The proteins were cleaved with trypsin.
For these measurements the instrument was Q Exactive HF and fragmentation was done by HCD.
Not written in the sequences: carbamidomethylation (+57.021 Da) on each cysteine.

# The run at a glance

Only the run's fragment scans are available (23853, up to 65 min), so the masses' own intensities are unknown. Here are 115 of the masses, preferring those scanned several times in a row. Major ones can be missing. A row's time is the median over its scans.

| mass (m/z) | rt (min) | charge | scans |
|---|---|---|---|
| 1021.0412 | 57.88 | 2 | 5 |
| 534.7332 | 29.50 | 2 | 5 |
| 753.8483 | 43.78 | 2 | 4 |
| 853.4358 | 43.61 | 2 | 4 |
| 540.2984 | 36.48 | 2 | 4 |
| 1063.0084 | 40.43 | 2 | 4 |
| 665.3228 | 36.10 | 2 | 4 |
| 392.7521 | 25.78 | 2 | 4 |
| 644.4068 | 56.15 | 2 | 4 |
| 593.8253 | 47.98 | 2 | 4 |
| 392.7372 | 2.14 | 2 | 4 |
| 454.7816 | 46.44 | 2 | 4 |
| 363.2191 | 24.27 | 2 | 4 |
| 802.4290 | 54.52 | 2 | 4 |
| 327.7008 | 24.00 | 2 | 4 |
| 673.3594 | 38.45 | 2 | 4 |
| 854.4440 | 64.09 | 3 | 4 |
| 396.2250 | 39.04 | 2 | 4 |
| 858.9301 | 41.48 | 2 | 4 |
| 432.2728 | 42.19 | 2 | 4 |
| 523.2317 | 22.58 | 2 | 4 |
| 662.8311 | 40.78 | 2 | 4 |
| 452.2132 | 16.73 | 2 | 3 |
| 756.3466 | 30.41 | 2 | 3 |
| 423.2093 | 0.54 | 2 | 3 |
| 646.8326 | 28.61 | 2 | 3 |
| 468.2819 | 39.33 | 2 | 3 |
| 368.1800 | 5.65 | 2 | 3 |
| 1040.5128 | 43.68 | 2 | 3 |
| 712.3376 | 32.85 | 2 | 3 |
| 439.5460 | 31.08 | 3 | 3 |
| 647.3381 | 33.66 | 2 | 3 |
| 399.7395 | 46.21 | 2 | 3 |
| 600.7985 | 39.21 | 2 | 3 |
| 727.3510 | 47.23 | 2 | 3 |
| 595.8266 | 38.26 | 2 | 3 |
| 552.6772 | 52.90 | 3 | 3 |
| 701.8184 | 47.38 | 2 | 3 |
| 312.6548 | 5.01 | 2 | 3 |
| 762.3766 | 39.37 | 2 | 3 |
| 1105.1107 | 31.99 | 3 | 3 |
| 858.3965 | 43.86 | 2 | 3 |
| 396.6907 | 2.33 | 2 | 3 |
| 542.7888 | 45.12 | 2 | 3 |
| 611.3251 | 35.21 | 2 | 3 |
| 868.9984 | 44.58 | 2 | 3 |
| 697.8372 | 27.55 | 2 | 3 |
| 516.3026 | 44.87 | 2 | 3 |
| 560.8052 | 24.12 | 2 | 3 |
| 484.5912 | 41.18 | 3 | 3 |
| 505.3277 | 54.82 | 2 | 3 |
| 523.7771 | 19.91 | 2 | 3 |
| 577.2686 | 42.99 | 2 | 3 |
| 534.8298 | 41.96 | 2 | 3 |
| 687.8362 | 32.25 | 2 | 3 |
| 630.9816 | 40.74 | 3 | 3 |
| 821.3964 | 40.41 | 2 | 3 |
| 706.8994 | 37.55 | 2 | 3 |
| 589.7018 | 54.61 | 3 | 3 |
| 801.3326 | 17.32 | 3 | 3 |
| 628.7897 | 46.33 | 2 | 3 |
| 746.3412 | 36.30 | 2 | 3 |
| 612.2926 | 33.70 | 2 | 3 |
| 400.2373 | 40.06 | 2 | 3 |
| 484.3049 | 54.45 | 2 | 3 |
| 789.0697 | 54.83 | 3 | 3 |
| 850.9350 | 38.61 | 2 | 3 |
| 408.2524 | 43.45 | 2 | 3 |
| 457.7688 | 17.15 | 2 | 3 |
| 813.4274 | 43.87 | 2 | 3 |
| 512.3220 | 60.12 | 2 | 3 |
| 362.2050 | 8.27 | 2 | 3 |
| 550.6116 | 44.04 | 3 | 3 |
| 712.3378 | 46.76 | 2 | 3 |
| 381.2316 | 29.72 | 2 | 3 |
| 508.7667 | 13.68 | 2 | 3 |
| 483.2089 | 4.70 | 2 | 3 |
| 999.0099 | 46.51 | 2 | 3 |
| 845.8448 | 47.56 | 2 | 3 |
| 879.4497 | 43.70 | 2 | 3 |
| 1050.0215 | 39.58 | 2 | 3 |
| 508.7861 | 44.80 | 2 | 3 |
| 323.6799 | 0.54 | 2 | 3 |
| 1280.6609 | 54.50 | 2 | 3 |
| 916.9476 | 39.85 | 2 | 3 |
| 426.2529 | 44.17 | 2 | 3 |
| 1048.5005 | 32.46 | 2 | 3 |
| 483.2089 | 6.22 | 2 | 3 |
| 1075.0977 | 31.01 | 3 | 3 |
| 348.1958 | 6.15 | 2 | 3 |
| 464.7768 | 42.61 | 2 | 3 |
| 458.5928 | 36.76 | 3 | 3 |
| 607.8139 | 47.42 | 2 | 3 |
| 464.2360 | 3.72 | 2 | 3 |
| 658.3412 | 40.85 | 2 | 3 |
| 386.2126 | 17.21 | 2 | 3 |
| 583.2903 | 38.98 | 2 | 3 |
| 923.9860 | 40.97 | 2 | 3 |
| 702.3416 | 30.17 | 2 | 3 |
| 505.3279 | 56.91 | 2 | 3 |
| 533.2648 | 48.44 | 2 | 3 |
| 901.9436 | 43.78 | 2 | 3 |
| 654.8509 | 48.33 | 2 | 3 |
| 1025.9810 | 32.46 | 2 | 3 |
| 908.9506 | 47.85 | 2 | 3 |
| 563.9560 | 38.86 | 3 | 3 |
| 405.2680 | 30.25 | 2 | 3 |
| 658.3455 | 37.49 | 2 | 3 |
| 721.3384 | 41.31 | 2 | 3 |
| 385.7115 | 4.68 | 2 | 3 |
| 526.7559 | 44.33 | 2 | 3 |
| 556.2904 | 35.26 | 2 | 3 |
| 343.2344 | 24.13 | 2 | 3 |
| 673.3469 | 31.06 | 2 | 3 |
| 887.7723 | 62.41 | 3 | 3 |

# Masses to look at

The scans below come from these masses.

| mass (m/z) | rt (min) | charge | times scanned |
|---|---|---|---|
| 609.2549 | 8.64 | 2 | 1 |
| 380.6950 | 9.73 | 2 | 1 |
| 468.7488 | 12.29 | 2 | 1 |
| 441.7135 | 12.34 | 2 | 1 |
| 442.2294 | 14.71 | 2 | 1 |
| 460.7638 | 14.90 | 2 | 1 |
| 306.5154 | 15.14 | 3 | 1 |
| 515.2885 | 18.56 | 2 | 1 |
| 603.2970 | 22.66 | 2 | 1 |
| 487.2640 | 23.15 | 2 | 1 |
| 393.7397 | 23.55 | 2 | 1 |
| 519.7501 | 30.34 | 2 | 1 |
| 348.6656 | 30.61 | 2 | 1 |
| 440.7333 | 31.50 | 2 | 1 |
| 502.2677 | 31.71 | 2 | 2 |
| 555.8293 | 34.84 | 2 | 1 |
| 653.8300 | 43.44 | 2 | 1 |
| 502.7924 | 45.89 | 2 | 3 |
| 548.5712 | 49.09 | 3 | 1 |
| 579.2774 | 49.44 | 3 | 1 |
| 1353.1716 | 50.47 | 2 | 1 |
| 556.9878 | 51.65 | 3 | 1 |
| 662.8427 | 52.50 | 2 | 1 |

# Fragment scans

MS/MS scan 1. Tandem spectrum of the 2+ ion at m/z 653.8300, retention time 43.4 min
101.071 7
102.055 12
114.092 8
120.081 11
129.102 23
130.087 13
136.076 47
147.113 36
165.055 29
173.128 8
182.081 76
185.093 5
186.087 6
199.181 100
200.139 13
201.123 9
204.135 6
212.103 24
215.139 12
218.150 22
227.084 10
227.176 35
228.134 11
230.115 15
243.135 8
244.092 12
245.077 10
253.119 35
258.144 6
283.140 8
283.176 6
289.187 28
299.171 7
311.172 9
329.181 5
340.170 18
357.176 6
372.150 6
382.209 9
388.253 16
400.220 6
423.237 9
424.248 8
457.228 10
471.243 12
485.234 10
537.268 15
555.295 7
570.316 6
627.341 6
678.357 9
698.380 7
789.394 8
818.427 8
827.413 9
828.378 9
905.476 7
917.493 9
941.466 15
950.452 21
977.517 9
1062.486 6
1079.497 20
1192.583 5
Fragment annotation: imm(E) 102.055, imm(Y) 136.076, y1 182.081, a2 199.181, b2 227.176, internal VGA 228.134, y2 253.119, internal NIA 299.171, internal ENI 357.176, internal GAEN 372.150, internal IDEV 457.228, b4 471.243, b5 570.316, b6 627.341, b7 698.380, b8 827.413, b9 941.466, y10-18 1062.486
Match: LIDEVGAENIAY
P(correct): 99%

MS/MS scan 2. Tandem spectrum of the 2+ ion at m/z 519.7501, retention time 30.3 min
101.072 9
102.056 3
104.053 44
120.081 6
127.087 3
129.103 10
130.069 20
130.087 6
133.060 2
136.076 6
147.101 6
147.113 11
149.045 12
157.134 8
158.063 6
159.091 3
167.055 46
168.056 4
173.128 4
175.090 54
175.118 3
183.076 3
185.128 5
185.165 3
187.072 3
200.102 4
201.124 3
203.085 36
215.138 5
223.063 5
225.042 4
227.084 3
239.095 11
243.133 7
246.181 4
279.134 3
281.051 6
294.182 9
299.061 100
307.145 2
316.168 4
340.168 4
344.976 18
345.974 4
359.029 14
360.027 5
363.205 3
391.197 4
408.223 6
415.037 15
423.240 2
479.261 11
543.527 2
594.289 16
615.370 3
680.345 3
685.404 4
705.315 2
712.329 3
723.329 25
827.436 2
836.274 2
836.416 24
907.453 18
Fragment annotation: imm(E) 102.056, imm(M) 104.053, imm(F) 120.081, y1-18 129.103, y1-17 130.087, y1 147.113, internal AL-28 157.134, a2 175.090, internal AL 185.128, internal DA 187.072, b2 203.085, internal LE-28 215.138, internal LE 243.133, y2 294.182, b3 316.168, y3-17 391.197, y3 408.223, y4 479.261, y5 594.289, y6-18 705.315, y6 723.329, y7 836.416, y8 907.453
Match: MALEDANFK
P(correct): 99%

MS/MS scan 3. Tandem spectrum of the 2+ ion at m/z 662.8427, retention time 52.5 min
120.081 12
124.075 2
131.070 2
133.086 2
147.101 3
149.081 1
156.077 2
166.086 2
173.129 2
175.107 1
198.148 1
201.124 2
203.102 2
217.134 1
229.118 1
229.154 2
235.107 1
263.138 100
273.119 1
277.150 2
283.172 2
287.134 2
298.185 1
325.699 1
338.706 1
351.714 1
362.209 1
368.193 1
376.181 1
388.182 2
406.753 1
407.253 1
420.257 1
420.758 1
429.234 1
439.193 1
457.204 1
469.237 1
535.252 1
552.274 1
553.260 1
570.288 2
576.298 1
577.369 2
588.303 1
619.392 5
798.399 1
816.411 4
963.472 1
Fragment annotation: imm(F) 120.081, y1 166.086, internal SL-28 173.129, a2 175.107, internal SL 201.124, b2 203.102, internal LD 229.118, y2 263.138, internal GQS 273.119, internal TGQ 287.134, y3 362.209, b4 388.182, internal SLLD 429.234, b5-18 457.204, b6-18 570.288, b6 588.303, b8-18 798.399, b8 816.411, b9 963.472
Match: TTGQSLLDFVPF
P(correct): 99%

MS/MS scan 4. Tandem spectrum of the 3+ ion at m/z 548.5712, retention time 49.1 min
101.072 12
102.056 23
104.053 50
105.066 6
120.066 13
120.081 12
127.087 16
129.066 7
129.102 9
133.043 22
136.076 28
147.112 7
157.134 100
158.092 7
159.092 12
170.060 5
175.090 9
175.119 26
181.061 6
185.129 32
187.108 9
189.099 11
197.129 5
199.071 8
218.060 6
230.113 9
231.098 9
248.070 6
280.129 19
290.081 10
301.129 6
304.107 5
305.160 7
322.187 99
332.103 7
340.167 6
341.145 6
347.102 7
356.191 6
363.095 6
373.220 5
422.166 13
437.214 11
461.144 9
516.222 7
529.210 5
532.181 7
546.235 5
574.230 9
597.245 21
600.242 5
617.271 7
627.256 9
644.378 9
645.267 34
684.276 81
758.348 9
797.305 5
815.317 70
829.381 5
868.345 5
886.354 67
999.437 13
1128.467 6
Fragment annotation: imm(E) 102.056, imm(M) 104.053, imm(F) 120.081, imm(C(cam)) 133.043, a2 157.134, y1-17 158.092, y1 175.119, b2 185.129, internal GC 218.060, internal SC 248.070, internal CE 290.081, y2-17 305.160, y2 322.187, internal GGGC 332.103, internal GCE 347.102, b5 356.191, internal SCD 363.095, y3 437.214, b6 516.222, y4 597.245, a7 617.271, b7-18 627.256, b7 645.267, y5 684.276, b8 758.348, y6-18 797.305, y6 815.317, b9 829.381, y7-18 868.345, y7 886.354, y8 999.437
Match: ALGGGCELAMSCDFR
P(correct): 99%

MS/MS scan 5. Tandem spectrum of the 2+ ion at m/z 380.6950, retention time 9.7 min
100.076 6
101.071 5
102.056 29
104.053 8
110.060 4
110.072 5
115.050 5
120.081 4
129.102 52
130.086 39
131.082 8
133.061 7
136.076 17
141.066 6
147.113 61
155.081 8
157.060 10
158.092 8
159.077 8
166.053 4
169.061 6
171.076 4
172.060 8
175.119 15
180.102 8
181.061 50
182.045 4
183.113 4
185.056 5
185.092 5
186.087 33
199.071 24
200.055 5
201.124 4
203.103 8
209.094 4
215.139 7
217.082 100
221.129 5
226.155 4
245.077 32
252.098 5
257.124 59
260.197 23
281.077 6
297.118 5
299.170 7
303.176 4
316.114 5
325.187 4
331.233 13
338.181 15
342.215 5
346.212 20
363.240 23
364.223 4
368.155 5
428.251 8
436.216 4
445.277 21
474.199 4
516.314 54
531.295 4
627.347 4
Fragment annotation: imm(E) 102.056, y1-18 129.102, y1-17 130.086, y1 147.113, a2 217.082, b2 245.077, internal ANA 257.124, y2 260.197, internal NAI 299.170, b3 316.114, y3 331.233, y4-17 428.251, y4 445.277, y5 516.314, y6-18 627.347
Match: DEANAIK
P(correct): 99%

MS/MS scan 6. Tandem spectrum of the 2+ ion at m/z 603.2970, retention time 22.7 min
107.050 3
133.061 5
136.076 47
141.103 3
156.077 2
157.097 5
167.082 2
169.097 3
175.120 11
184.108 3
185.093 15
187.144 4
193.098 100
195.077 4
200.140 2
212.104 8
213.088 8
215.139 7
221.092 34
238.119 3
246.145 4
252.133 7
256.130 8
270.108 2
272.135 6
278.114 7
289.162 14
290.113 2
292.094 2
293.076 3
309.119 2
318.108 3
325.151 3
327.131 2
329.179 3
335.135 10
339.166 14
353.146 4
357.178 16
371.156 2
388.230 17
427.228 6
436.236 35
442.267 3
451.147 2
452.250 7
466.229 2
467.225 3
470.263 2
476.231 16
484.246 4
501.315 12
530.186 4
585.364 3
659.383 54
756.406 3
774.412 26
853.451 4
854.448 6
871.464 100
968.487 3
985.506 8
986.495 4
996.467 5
Fragment annotation: imm(Y) 136.076, y1 175.120, internal NP-28 184.108, internal PD-28 185.093, internal TL-28 187.144, a2 193.098, internal NP 212.104, internal PD 213.088, internal TL 215.139, b2 221.092, internal PDG 270.108, y2-17 272.135, internal YN 278.114, y2 289.162, b3-17 318.108, internal NPD 327.131, b3 335.135, internal PDGT 371.156, y3 388.230, y8-18(2+) 427.228, y8(2+) 436.236, y4 501.315, b5-17 530.186, y6 659.383, y7-18 756.406, y7 774.412, y8-18 853.451, y8 871.464, y9-17 968.487, y9 985.506
Match: GYNPDGTLVNR
P(correct): 99%

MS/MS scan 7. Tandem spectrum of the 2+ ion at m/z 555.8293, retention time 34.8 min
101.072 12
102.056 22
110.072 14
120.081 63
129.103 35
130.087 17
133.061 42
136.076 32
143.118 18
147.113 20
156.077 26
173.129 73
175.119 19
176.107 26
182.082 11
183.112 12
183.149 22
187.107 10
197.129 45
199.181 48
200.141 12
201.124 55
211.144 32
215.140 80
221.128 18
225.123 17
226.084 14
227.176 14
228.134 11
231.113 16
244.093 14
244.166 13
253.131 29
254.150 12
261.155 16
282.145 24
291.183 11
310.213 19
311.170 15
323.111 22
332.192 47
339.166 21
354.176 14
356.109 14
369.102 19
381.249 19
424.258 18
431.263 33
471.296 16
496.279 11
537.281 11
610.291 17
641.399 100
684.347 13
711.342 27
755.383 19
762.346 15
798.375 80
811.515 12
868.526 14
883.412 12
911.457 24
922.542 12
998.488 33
Fragment annotation: a1 102.056, y1-18 129.103, y1-17 130.087, y1 147.113, a2 215.140, b2-18 225.123, internal LGG 228.134, y2 261.155, b3-18 282.145, internal PIV 310.213, y3 332.192, b4-18 339.166, internal GIPI 381.249, y4 431.263, y6 641.399, y8 811.515, y9 868.526
Match: ELGGIPIVANK
P(correct): 98%
Likely co-fragmented peptide: ISISTSGGSFR [z=2] - y1 175.119, b2 201.124, y6 610.291, y7 711.342, y8 798.375, y9 911.457, y10 998.488

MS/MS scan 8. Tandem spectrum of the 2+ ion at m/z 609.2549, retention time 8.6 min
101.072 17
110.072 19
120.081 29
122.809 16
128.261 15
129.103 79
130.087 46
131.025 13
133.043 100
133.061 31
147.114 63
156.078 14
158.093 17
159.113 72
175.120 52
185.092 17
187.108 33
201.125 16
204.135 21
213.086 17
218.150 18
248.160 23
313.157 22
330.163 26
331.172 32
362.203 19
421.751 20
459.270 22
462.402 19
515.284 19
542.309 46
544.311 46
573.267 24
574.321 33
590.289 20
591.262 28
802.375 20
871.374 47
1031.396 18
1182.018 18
Fragment annotation: nothing assigned
Match: no peptide assigned

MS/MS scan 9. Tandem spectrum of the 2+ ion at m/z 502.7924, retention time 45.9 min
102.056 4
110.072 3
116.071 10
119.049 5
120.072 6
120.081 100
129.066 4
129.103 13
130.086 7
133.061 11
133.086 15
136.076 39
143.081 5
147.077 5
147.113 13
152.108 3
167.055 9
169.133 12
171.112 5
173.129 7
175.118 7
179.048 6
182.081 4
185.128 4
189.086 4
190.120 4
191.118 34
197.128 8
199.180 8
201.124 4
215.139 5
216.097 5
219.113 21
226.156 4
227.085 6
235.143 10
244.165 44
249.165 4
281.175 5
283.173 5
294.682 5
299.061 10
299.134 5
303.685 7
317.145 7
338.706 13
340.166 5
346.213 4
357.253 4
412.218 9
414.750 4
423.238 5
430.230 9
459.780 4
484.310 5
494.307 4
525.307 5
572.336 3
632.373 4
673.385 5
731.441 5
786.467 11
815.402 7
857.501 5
Fragment annotation: imm(F) 120.081, y1-18 129.103, y1-17 130.086, y1 147.113, internal AL 185.128, a2 191.118, internal LT-18 197.128, internal LT 215.139, internal TN 216.097, b2 219.113, y2-18 226.156, y2 244.165, internal TNT-18 299.134, internal TNT 317.145, y3 357.253, internal LTNT 430.230, y5 572.336, y6 673.385, y7 786.467, y8 857.501
Match: FALTNTIPK
P(correct): 99%

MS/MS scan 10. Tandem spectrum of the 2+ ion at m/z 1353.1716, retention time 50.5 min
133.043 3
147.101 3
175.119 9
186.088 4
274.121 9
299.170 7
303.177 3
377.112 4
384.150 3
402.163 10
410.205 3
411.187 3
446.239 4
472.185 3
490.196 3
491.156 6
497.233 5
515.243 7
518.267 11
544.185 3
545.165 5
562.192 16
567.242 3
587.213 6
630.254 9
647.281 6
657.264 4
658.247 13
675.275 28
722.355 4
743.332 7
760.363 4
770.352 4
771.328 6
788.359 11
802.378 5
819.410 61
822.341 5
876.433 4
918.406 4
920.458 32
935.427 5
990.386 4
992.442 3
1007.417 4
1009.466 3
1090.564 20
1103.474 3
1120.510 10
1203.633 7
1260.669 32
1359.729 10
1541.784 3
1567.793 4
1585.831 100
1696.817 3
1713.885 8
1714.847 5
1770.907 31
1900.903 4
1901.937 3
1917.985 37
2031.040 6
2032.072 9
Fragment annotation: imm(C(cam)) 133.043, y1 175.119, internal NA 186.088, b2 274.121, internal NAI 299.170, y2 303.177, internal CSE 377.112, internal SENA 402.163, internal NAIF 446.239, b4-18 472.185, b4 490.196, internal CSEN 491.156, y5 518.267, b5-17 587.213, a6 647.281, b6-18 657.264, b6-17 658.247, b6 675.275, y7 722.355, a7 760.363, b7-18 770.352, b7-17 771.328, b7 788.359, y8-17 802.378, y8 819.410, b8-17 918.406, y9 920.458, b8 935.427, b9 992.442, y11 1090.564, b10-17 1103.474, b10 1120.510, y13 1260.669, y14 1359.729, y16 1585.831, y17 1713.885, y18 1770.907, y19 1917.985
Match: ICSENAIFGQPEVGLGITPGFGGTQR
P(correct): 99%

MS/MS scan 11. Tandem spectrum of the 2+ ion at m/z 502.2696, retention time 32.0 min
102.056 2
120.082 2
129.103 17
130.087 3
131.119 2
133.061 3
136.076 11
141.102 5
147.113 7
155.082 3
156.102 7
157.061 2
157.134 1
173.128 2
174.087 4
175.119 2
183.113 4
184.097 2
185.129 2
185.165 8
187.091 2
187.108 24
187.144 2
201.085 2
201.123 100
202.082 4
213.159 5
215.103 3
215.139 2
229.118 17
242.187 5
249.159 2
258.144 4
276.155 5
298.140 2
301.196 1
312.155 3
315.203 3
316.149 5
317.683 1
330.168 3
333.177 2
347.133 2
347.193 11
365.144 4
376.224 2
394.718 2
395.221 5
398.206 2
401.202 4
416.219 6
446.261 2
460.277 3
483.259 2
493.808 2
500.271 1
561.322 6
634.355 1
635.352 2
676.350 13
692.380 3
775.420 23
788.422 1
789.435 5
Fragment annotation: imm(E) 102.056, y1-18 129.103, y1-17 130.087, y1 147.113, internal IA-28 157.134, internal IA 185.129, internal IV-28 185.165, internal VD-28 187.108, internal TI-28 187.144, internal AE 201.085, a2 201.123, internal IV 213.159, internal VD 215.103, internal TI 215.139, b2 229.118, y2-18 258.144, y2 276.155, internal VDT-18 298.140, internal VDT 316.149, y3-17 330.168, y3 347.193, internal DTIA 401.202, y4 460.277, y5 561.322, y6 676.350, y7 775.420
Match: DIVDTIAEK
P(correct): 99%

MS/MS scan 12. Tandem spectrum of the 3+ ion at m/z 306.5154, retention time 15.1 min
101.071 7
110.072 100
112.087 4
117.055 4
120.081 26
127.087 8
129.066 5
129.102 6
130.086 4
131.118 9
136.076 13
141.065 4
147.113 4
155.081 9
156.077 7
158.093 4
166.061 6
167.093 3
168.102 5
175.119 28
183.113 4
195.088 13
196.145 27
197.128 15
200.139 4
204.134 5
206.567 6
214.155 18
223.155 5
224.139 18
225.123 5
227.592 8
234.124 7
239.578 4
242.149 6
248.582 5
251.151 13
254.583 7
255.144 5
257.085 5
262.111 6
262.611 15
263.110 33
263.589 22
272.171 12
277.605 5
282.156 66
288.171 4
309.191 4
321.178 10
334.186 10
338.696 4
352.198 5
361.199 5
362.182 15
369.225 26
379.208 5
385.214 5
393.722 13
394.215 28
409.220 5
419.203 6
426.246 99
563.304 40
Fragment annotation: imm(Q) 101.071, imm(H) 110.072, imm(R-17) 112.087, internal GP-28 127.087, internal GP 155.081, y1-17 158.093, internal HG-28 167.093, y1 175.119, internal HG 195.088, a2 214.155, internal LH-28 223.155, b2-18 224.139, b2-17 225.123, b2 242.149, internal LH 251.151, y2-17 255.144, y2 272.171, y5(2+) 282.156, y6(2+) 338.696, y3-17 352.198, y3 369.225, internal QLH 379.208, y7-17(2+) 394.215, y4-17 409.220, y4 426.246, y5 563.304
Match: IQLHGPPR
P(correct): 99%

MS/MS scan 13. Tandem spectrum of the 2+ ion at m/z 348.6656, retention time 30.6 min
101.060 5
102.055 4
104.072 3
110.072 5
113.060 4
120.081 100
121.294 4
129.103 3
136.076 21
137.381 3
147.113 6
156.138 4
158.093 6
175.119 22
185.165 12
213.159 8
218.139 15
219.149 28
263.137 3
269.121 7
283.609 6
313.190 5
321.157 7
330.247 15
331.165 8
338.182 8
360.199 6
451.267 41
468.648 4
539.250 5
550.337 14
Fragment annotation: nothing assigned
Match: none found

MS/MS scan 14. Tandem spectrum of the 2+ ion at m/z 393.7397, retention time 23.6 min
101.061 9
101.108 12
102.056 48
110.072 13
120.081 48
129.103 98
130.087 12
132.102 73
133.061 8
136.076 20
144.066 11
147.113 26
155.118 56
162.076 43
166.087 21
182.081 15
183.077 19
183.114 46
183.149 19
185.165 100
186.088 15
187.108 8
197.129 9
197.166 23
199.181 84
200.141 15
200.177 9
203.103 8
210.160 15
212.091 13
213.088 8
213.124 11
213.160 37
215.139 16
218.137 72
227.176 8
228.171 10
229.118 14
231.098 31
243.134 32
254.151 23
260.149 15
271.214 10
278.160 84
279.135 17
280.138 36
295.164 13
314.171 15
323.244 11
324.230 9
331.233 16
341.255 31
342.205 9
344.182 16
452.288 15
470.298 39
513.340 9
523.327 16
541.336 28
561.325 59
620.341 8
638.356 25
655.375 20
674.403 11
Fragment annotation: a1 101.108, imm(E) 102.056, y1 132.102, a2 200.177, b2-18 210.160, b2 228.171, y2-17 229.118, b3-18 323.244, b3-17 324.230, b3 341.255, b4-18 452.288, b4 470.298, a5 513.340, b5-18 523.327, b5 541.336, b6-17 638.356, b6 655.375
Match: KVLEANI
P(correct): 95%

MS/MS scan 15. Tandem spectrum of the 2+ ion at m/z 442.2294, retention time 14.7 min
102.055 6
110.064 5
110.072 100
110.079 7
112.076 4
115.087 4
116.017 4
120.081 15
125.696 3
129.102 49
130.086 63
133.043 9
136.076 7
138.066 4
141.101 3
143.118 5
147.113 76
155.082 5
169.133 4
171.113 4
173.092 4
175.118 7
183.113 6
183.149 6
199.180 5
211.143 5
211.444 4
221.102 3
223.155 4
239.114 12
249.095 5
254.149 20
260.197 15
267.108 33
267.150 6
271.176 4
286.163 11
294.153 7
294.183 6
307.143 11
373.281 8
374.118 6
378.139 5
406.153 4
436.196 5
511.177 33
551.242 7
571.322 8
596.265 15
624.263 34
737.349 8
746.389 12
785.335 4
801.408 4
Fragment annotation: imm(E) 102.055, imm(H) 110.072, y1-18 129.102, y1-17 130.086, y1 147.113, a2 239.114, b2-18 249.095, y2 260.197, b2 267.108, y3 373.281, internal EED 374.118, b3-18 378.139, b4 511.177, a5 596.265, b5 624.263, b6 737.349, y6 746.389
Match: HEEDLLK
P(correct): 95%

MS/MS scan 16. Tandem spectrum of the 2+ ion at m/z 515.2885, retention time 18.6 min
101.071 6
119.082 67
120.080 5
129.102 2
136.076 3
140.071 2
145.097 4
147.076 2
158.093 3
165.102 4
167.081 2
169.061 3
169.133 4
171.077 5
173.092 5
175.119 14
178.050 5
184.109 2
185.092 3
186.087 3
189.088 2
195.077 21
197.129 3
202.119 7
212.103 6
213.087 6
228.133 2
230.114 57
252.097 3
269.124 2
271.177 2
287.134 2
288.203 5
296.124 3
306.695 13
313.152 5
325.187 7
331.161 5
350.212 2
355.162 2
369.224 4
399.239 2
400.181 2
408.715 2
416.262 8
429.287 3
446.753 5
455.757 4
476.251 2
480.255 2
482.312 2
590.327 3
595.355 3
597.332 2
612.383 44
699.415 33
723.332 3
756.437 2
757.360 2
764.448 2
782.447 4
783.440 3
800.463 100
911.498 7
Fragment annotation: imm(Q) 101.071, y1-17 158.093, internal SP-18 167.081, internal PV-28 169.133, internal TS-18 171.077, y1 175.119, internal SP 185.092, internal TS 189.088, internal PV 197.129, a2 202.119, b2-18 212.103, b2-17 213.087, internal VQ 228.133, b2 230.114, y2-17 271.177, y2 288.203, y5(2+) 306.695, b3-18 313.152, internal PVQ 325.187, b3 331.161, y6(2+) 350.212, y3-17 399.239, b4-18 400.181, y3 416.262, y8-18(2+) 455.757, y5-17 595.355, y5 612.383, y6 699.415, y7-18 782.447, y7-17 783.440, y7 800.463, y8-17 911.498
Match: TQTSPVQIR
P(correct): 99%

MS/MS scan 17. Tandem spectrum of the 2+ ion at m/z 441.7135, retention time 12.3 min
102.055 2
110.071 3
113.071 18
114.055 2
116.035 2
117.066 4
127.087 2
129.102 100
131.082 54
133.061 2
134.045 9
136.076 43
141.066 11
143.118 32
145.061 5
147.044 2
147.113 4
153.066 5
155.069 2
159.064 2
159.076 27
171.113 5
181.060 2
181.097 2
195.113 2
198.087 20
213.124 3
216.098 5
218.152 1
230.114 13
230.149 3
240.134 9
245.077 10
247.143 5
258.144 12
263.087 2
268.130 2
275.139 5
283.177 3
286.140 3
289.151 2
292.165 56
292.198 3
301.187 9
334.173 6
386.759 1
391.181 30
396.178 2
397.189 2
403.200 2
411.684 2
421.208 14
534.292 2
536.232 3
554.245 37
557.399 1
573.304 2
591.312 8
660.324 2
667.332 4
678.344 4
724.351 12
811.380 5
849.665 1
Fragment annotation: imm(E) 102.055, y1-18 116.035, internal SG-28 117.066, a2 131.082, y1 134.045, imm(Y) 136.076, b2-18 141.066, internal GI-28 143.118, internal SG 145.061, b2 159.076, internal GI 171.113, b3-18 198.087, b3 216.098, internal KE-28 230.149, internal KE-18 240.134, y2-18 245.077, internal KE 258.144, y2 263.087, internal YK 292.165, y3 391.181, y7-18(2+) 397.189, internal YKE-18 403.200, internal YKE 421.208, internal IYKE 534.292, y4-18 536.232, y4 554.245, y5 667.332, y6 724.351, y7 811.380
Match: ASGIYKED
P(correct): 99%

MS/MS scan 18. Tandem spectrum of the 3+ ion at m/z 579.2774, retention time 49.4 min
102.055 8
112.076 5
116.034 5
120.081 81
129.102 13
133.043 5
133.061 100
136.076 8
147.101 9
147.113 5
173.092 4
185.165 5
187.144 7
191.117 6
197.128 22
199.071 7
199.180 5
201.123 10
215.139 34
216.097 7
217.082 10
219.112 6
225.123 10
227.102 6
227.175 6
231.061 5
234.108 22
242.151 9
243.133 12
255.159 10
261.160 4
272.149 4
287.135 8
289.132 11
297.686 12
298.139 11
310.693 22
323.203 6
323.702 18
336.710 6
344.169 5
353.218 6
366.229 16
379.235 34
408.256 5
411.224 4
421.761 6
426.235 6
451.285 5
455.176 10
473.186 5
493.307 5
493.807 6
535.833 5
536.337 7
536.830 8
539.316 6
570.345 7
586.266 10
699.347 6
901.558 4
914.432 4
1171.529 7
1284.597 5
Fragment annotation: a1 102.055, y1-17 116.034, imm(F) 120.081, imm(C(cam)) 133.043, y1 133.061, internal AT 173.092, internal FA-28 191.117, a2 215.139, y2-18 216.097, y2-17 217.082, internal FA 219.112, b2-18 225.123, internal PE 227.102, internal DD 231.061, y2 234.108, b2 243.133, internal IF 261.160, y3-18 287.135, internal CK 289.132, internal PEA 298.139, internal PEAI 411.224, internal KPEA 426.235, b4-18 455.176, b4 473.186, b5 586.266, b10 1171.529, b11 1284.597
Match: ELDDICKPEAIFATN
P(correct): 99%

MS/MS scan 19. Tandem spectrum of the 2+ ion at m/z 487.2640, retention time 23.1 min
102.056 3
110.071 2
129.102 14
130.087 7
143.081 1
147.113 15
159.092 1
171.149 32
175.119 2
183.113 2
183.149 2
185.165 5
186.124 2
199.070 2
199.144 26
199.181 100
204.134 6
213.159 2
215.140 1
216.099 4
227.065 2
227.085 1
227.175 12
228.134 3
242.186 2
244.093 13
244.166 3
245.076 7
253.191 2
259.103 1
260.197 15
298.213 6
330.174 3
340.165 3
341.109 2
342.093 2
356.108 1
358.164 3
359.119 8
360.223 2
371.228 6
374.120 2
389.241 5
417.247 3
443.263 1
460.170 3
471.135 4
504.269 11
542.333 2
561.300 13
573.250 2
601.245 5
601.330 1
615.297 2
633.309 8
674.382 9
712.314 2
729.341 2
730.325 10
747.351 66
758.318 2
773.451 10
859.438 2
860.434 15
Fragment annotation: imm(E) 102.056, y1-18 129.102, y1-17 130.087, y1 147.113, a2 199.181, internal NE-28 216.099, internal ED-18 227.065, b2 227.175, internal IN 228.134, y2-18 242.186, internal NE 244.093, internal ED 245.076, y2 260.197, internal NED-18 341.109, internal EDE-18 356.108, internal NED 359.119, y3-18 371.228, internal EDE 374.120, y3 389.241, y4 504.269, y5-18 615.297, y5 633.309, y6-18 729.341, y6-17 730.325, y6 747.351, y7 860.434
Match: LINEDELK
P(correct): 99%

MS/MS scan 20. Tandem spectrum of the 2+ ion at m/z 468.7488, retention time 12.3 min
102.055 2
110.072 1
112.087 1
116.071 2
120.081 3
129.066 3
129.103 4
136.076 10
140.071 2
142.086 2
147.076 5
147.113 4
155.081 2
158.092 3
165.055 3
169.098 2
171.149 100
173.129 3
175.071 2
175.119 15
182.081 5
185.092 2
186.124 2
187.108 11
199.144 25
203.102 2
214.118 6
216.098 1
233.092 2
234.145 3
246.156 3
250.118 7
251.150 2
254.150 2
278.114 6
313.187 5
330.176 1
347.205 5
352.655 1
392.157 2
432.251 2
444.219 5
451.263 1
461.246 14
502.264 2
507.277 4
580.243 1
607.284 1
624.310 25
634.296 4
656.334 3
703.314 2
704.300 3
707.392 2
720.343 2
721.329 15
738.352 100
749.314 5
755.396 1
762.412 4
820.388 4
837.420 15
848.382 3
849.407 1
Fragment annotation: imm(R-17) 112.087, imm(Y) 136.076, y1-17 158.092, a2 171.149, y1 175.119, internal VN-28 186.124, b2 199.144, internal VN 214.118, internal NT 216.098, y2 246.156, internal NY-28 250.118, internal NY 278.114, b3 313.187, y3-17 330.176, y3 347.205, internal NYN 392.157, y4-17 444.219, y4 461.246, y5-17 607.284, y5 624.310, y6-18 720.343, y6-17 721.329, y6 738.352, y7-17 820.388, y7 837.420
Match: VVNYNTAR
P(correct): 99%

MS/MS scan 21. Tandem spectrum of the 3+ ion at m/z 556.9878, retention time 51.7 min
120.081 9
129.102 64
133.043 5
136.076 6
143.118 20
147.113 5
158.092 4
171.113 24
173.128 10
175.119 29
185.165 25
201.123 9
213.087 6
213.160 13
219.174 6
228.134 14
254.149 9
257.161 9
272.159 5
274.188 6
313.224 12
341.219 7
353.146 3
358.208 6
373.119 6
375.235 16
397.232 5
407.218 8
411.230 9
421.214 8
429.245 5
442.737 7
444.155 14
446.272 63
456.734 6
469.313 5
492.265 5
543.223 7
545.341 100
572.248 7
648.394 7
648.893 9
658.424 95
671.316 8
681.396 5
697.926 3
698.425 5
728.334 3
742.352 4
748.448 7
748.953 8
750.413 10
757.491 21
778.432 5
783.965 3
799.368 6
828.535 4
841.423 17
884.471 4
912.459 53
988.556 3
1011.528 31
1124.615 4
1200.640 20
Fragment annotation: imm(C(cam)) 133.043, a2 143.118, y1-17 158.092, b2 171.113, internal TV-28 173.128, y1 175.119, internal VI-28 185.165, internal TV 201.123, internal PD 213.087, internal VI 213.160, b3 228.134, internal VAT-18 254.149, y2-17 257.161, internal VAT 272.159, y2 274.188, a4 313.224, b4 341.219, y3-17 358.208, internal PDC 373.119, y3 375.235, b8(2+) 421.214, y4-17 429.245, internal PDCA 444.155, y4 446.272, b9(2+) 456.734, b5 469.313, internal PDCAV 543.223, y5 545.341, y6 658.424, b7 681.396, y7 757.491, y15(2+) 778.432, y8 828.535, b8 841.423, a9 884.471, b9 912.459, y9 988.556, b10 1011.528, b11 1124.615, y11 1200.640
Match: LGGLKPDCAVIVATVR
P(correct): 99%

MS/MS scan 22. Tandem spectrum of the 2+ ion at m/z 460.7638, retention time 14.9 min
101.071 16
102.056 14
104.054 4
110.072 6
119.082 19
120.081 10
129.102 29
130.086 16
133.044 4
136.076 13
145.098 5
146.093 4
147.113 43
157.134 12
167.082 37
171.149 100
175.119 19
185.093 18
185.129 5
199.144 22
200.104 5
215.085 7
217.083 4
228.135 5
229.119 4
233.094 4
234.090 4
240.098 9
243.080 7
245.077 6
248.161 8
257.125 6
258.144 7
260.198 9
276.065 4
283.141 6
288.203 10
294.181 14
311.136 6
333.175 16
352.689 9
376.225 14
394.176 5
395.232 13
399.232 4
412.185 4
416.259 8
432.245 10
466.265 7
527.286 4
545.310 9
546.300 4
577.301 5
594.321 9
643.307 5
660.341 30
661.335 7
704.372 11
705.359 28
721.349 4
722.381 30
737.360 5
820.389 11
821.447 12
Fragment annotation: imm(Q) 101.071, imm(F) 120.081, y1-18 129.102, y1-17 130.086, y1 147.113, a2 171.149, b2 199.144, internal QA 200.104, internal VQ 228.135, internal QQ 257.125, y2 294.181, y6-18(2+) 352.689, y3 395.232, y4 466.265, y5-17 577.301, y5 594.321, y6-18 704.372, y6-17 705.359, y6 722.381, y7 821.447
Match: VVQQATFK
P(correct): 99%

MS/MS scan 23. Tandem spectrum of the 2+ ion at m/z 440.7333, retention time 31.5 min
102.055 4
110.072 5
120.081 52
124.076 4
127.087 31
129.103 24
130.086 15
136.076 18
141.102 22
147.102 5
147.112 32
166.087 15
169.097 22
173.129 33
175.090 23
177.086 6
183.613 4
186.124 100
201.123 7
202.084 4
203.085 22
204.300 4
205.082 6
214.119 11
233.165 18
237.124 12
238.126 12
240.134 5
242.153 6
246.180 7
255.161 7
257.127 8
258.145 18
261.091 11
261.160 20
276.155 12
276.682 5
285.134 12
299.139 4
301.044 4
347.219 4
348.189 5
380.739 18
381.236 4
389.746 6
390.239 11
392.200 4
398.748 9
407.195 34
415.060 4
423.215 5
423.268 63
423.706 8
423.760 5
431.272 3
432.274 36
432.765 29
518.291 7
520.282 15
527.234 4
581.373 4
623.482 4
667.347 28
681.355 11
Fragment annotation: imm(E) 102.055, imm(F) 120.081, y1-18 129.103, y1-17 130.086, y1 147.112, a2 186.124, b2 214.119, y2-18 258.145, y2 276.155, internal FIM 392.200, y3 407.195, y4 520.282, y5 667.347
Match: NVFIMEK
P(correct): 95%

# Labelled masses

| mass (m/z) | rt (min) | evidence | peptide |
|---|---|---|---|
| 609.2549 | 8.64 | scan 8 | no label |
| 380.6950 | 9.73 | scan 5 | DEANAIK |
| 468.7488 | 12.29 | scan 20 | VVNYNTAR |
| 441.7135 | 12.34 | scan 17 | ASGIYKED |
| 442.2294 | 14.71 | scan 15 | HEEDLLK |
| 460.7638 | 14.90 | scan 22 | VVQQATFK |
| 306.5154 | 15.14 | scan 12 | IQLHGPPR |
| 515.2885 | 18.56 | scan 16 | TQTSPVQIR |
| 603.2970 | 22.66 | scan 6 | GYNPDGTLVNR |
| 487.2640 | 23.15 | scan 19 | LINEDELK |
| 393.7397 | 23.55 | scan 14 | KVLEANI |
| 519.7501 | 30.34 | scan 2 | MALEDANFK |
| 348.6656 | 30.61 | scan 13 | no label |
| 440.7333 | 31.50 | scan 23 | NVFIMEK |
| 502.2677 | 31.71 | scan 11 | DIVDTIAEK |
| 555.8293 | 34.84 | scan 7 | ELGGIPIVANK |
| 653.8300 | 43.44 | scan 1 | LIDEVGAENIAY |
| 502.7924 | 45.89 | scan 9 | FALTNTIPK |
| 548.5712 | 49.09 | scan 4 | ALGGGCELAMSCDFR |
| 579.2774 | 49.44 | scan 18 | ELDDICKPEAIFATN |
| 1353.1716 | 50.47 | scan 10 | ICSENAIFGQPEVGLGITPGFGGTQR |
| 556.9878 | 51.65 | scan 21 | LGGLKPDCAVIVATVR |
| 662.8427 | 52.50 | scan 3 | TTGQSLLDFVPF |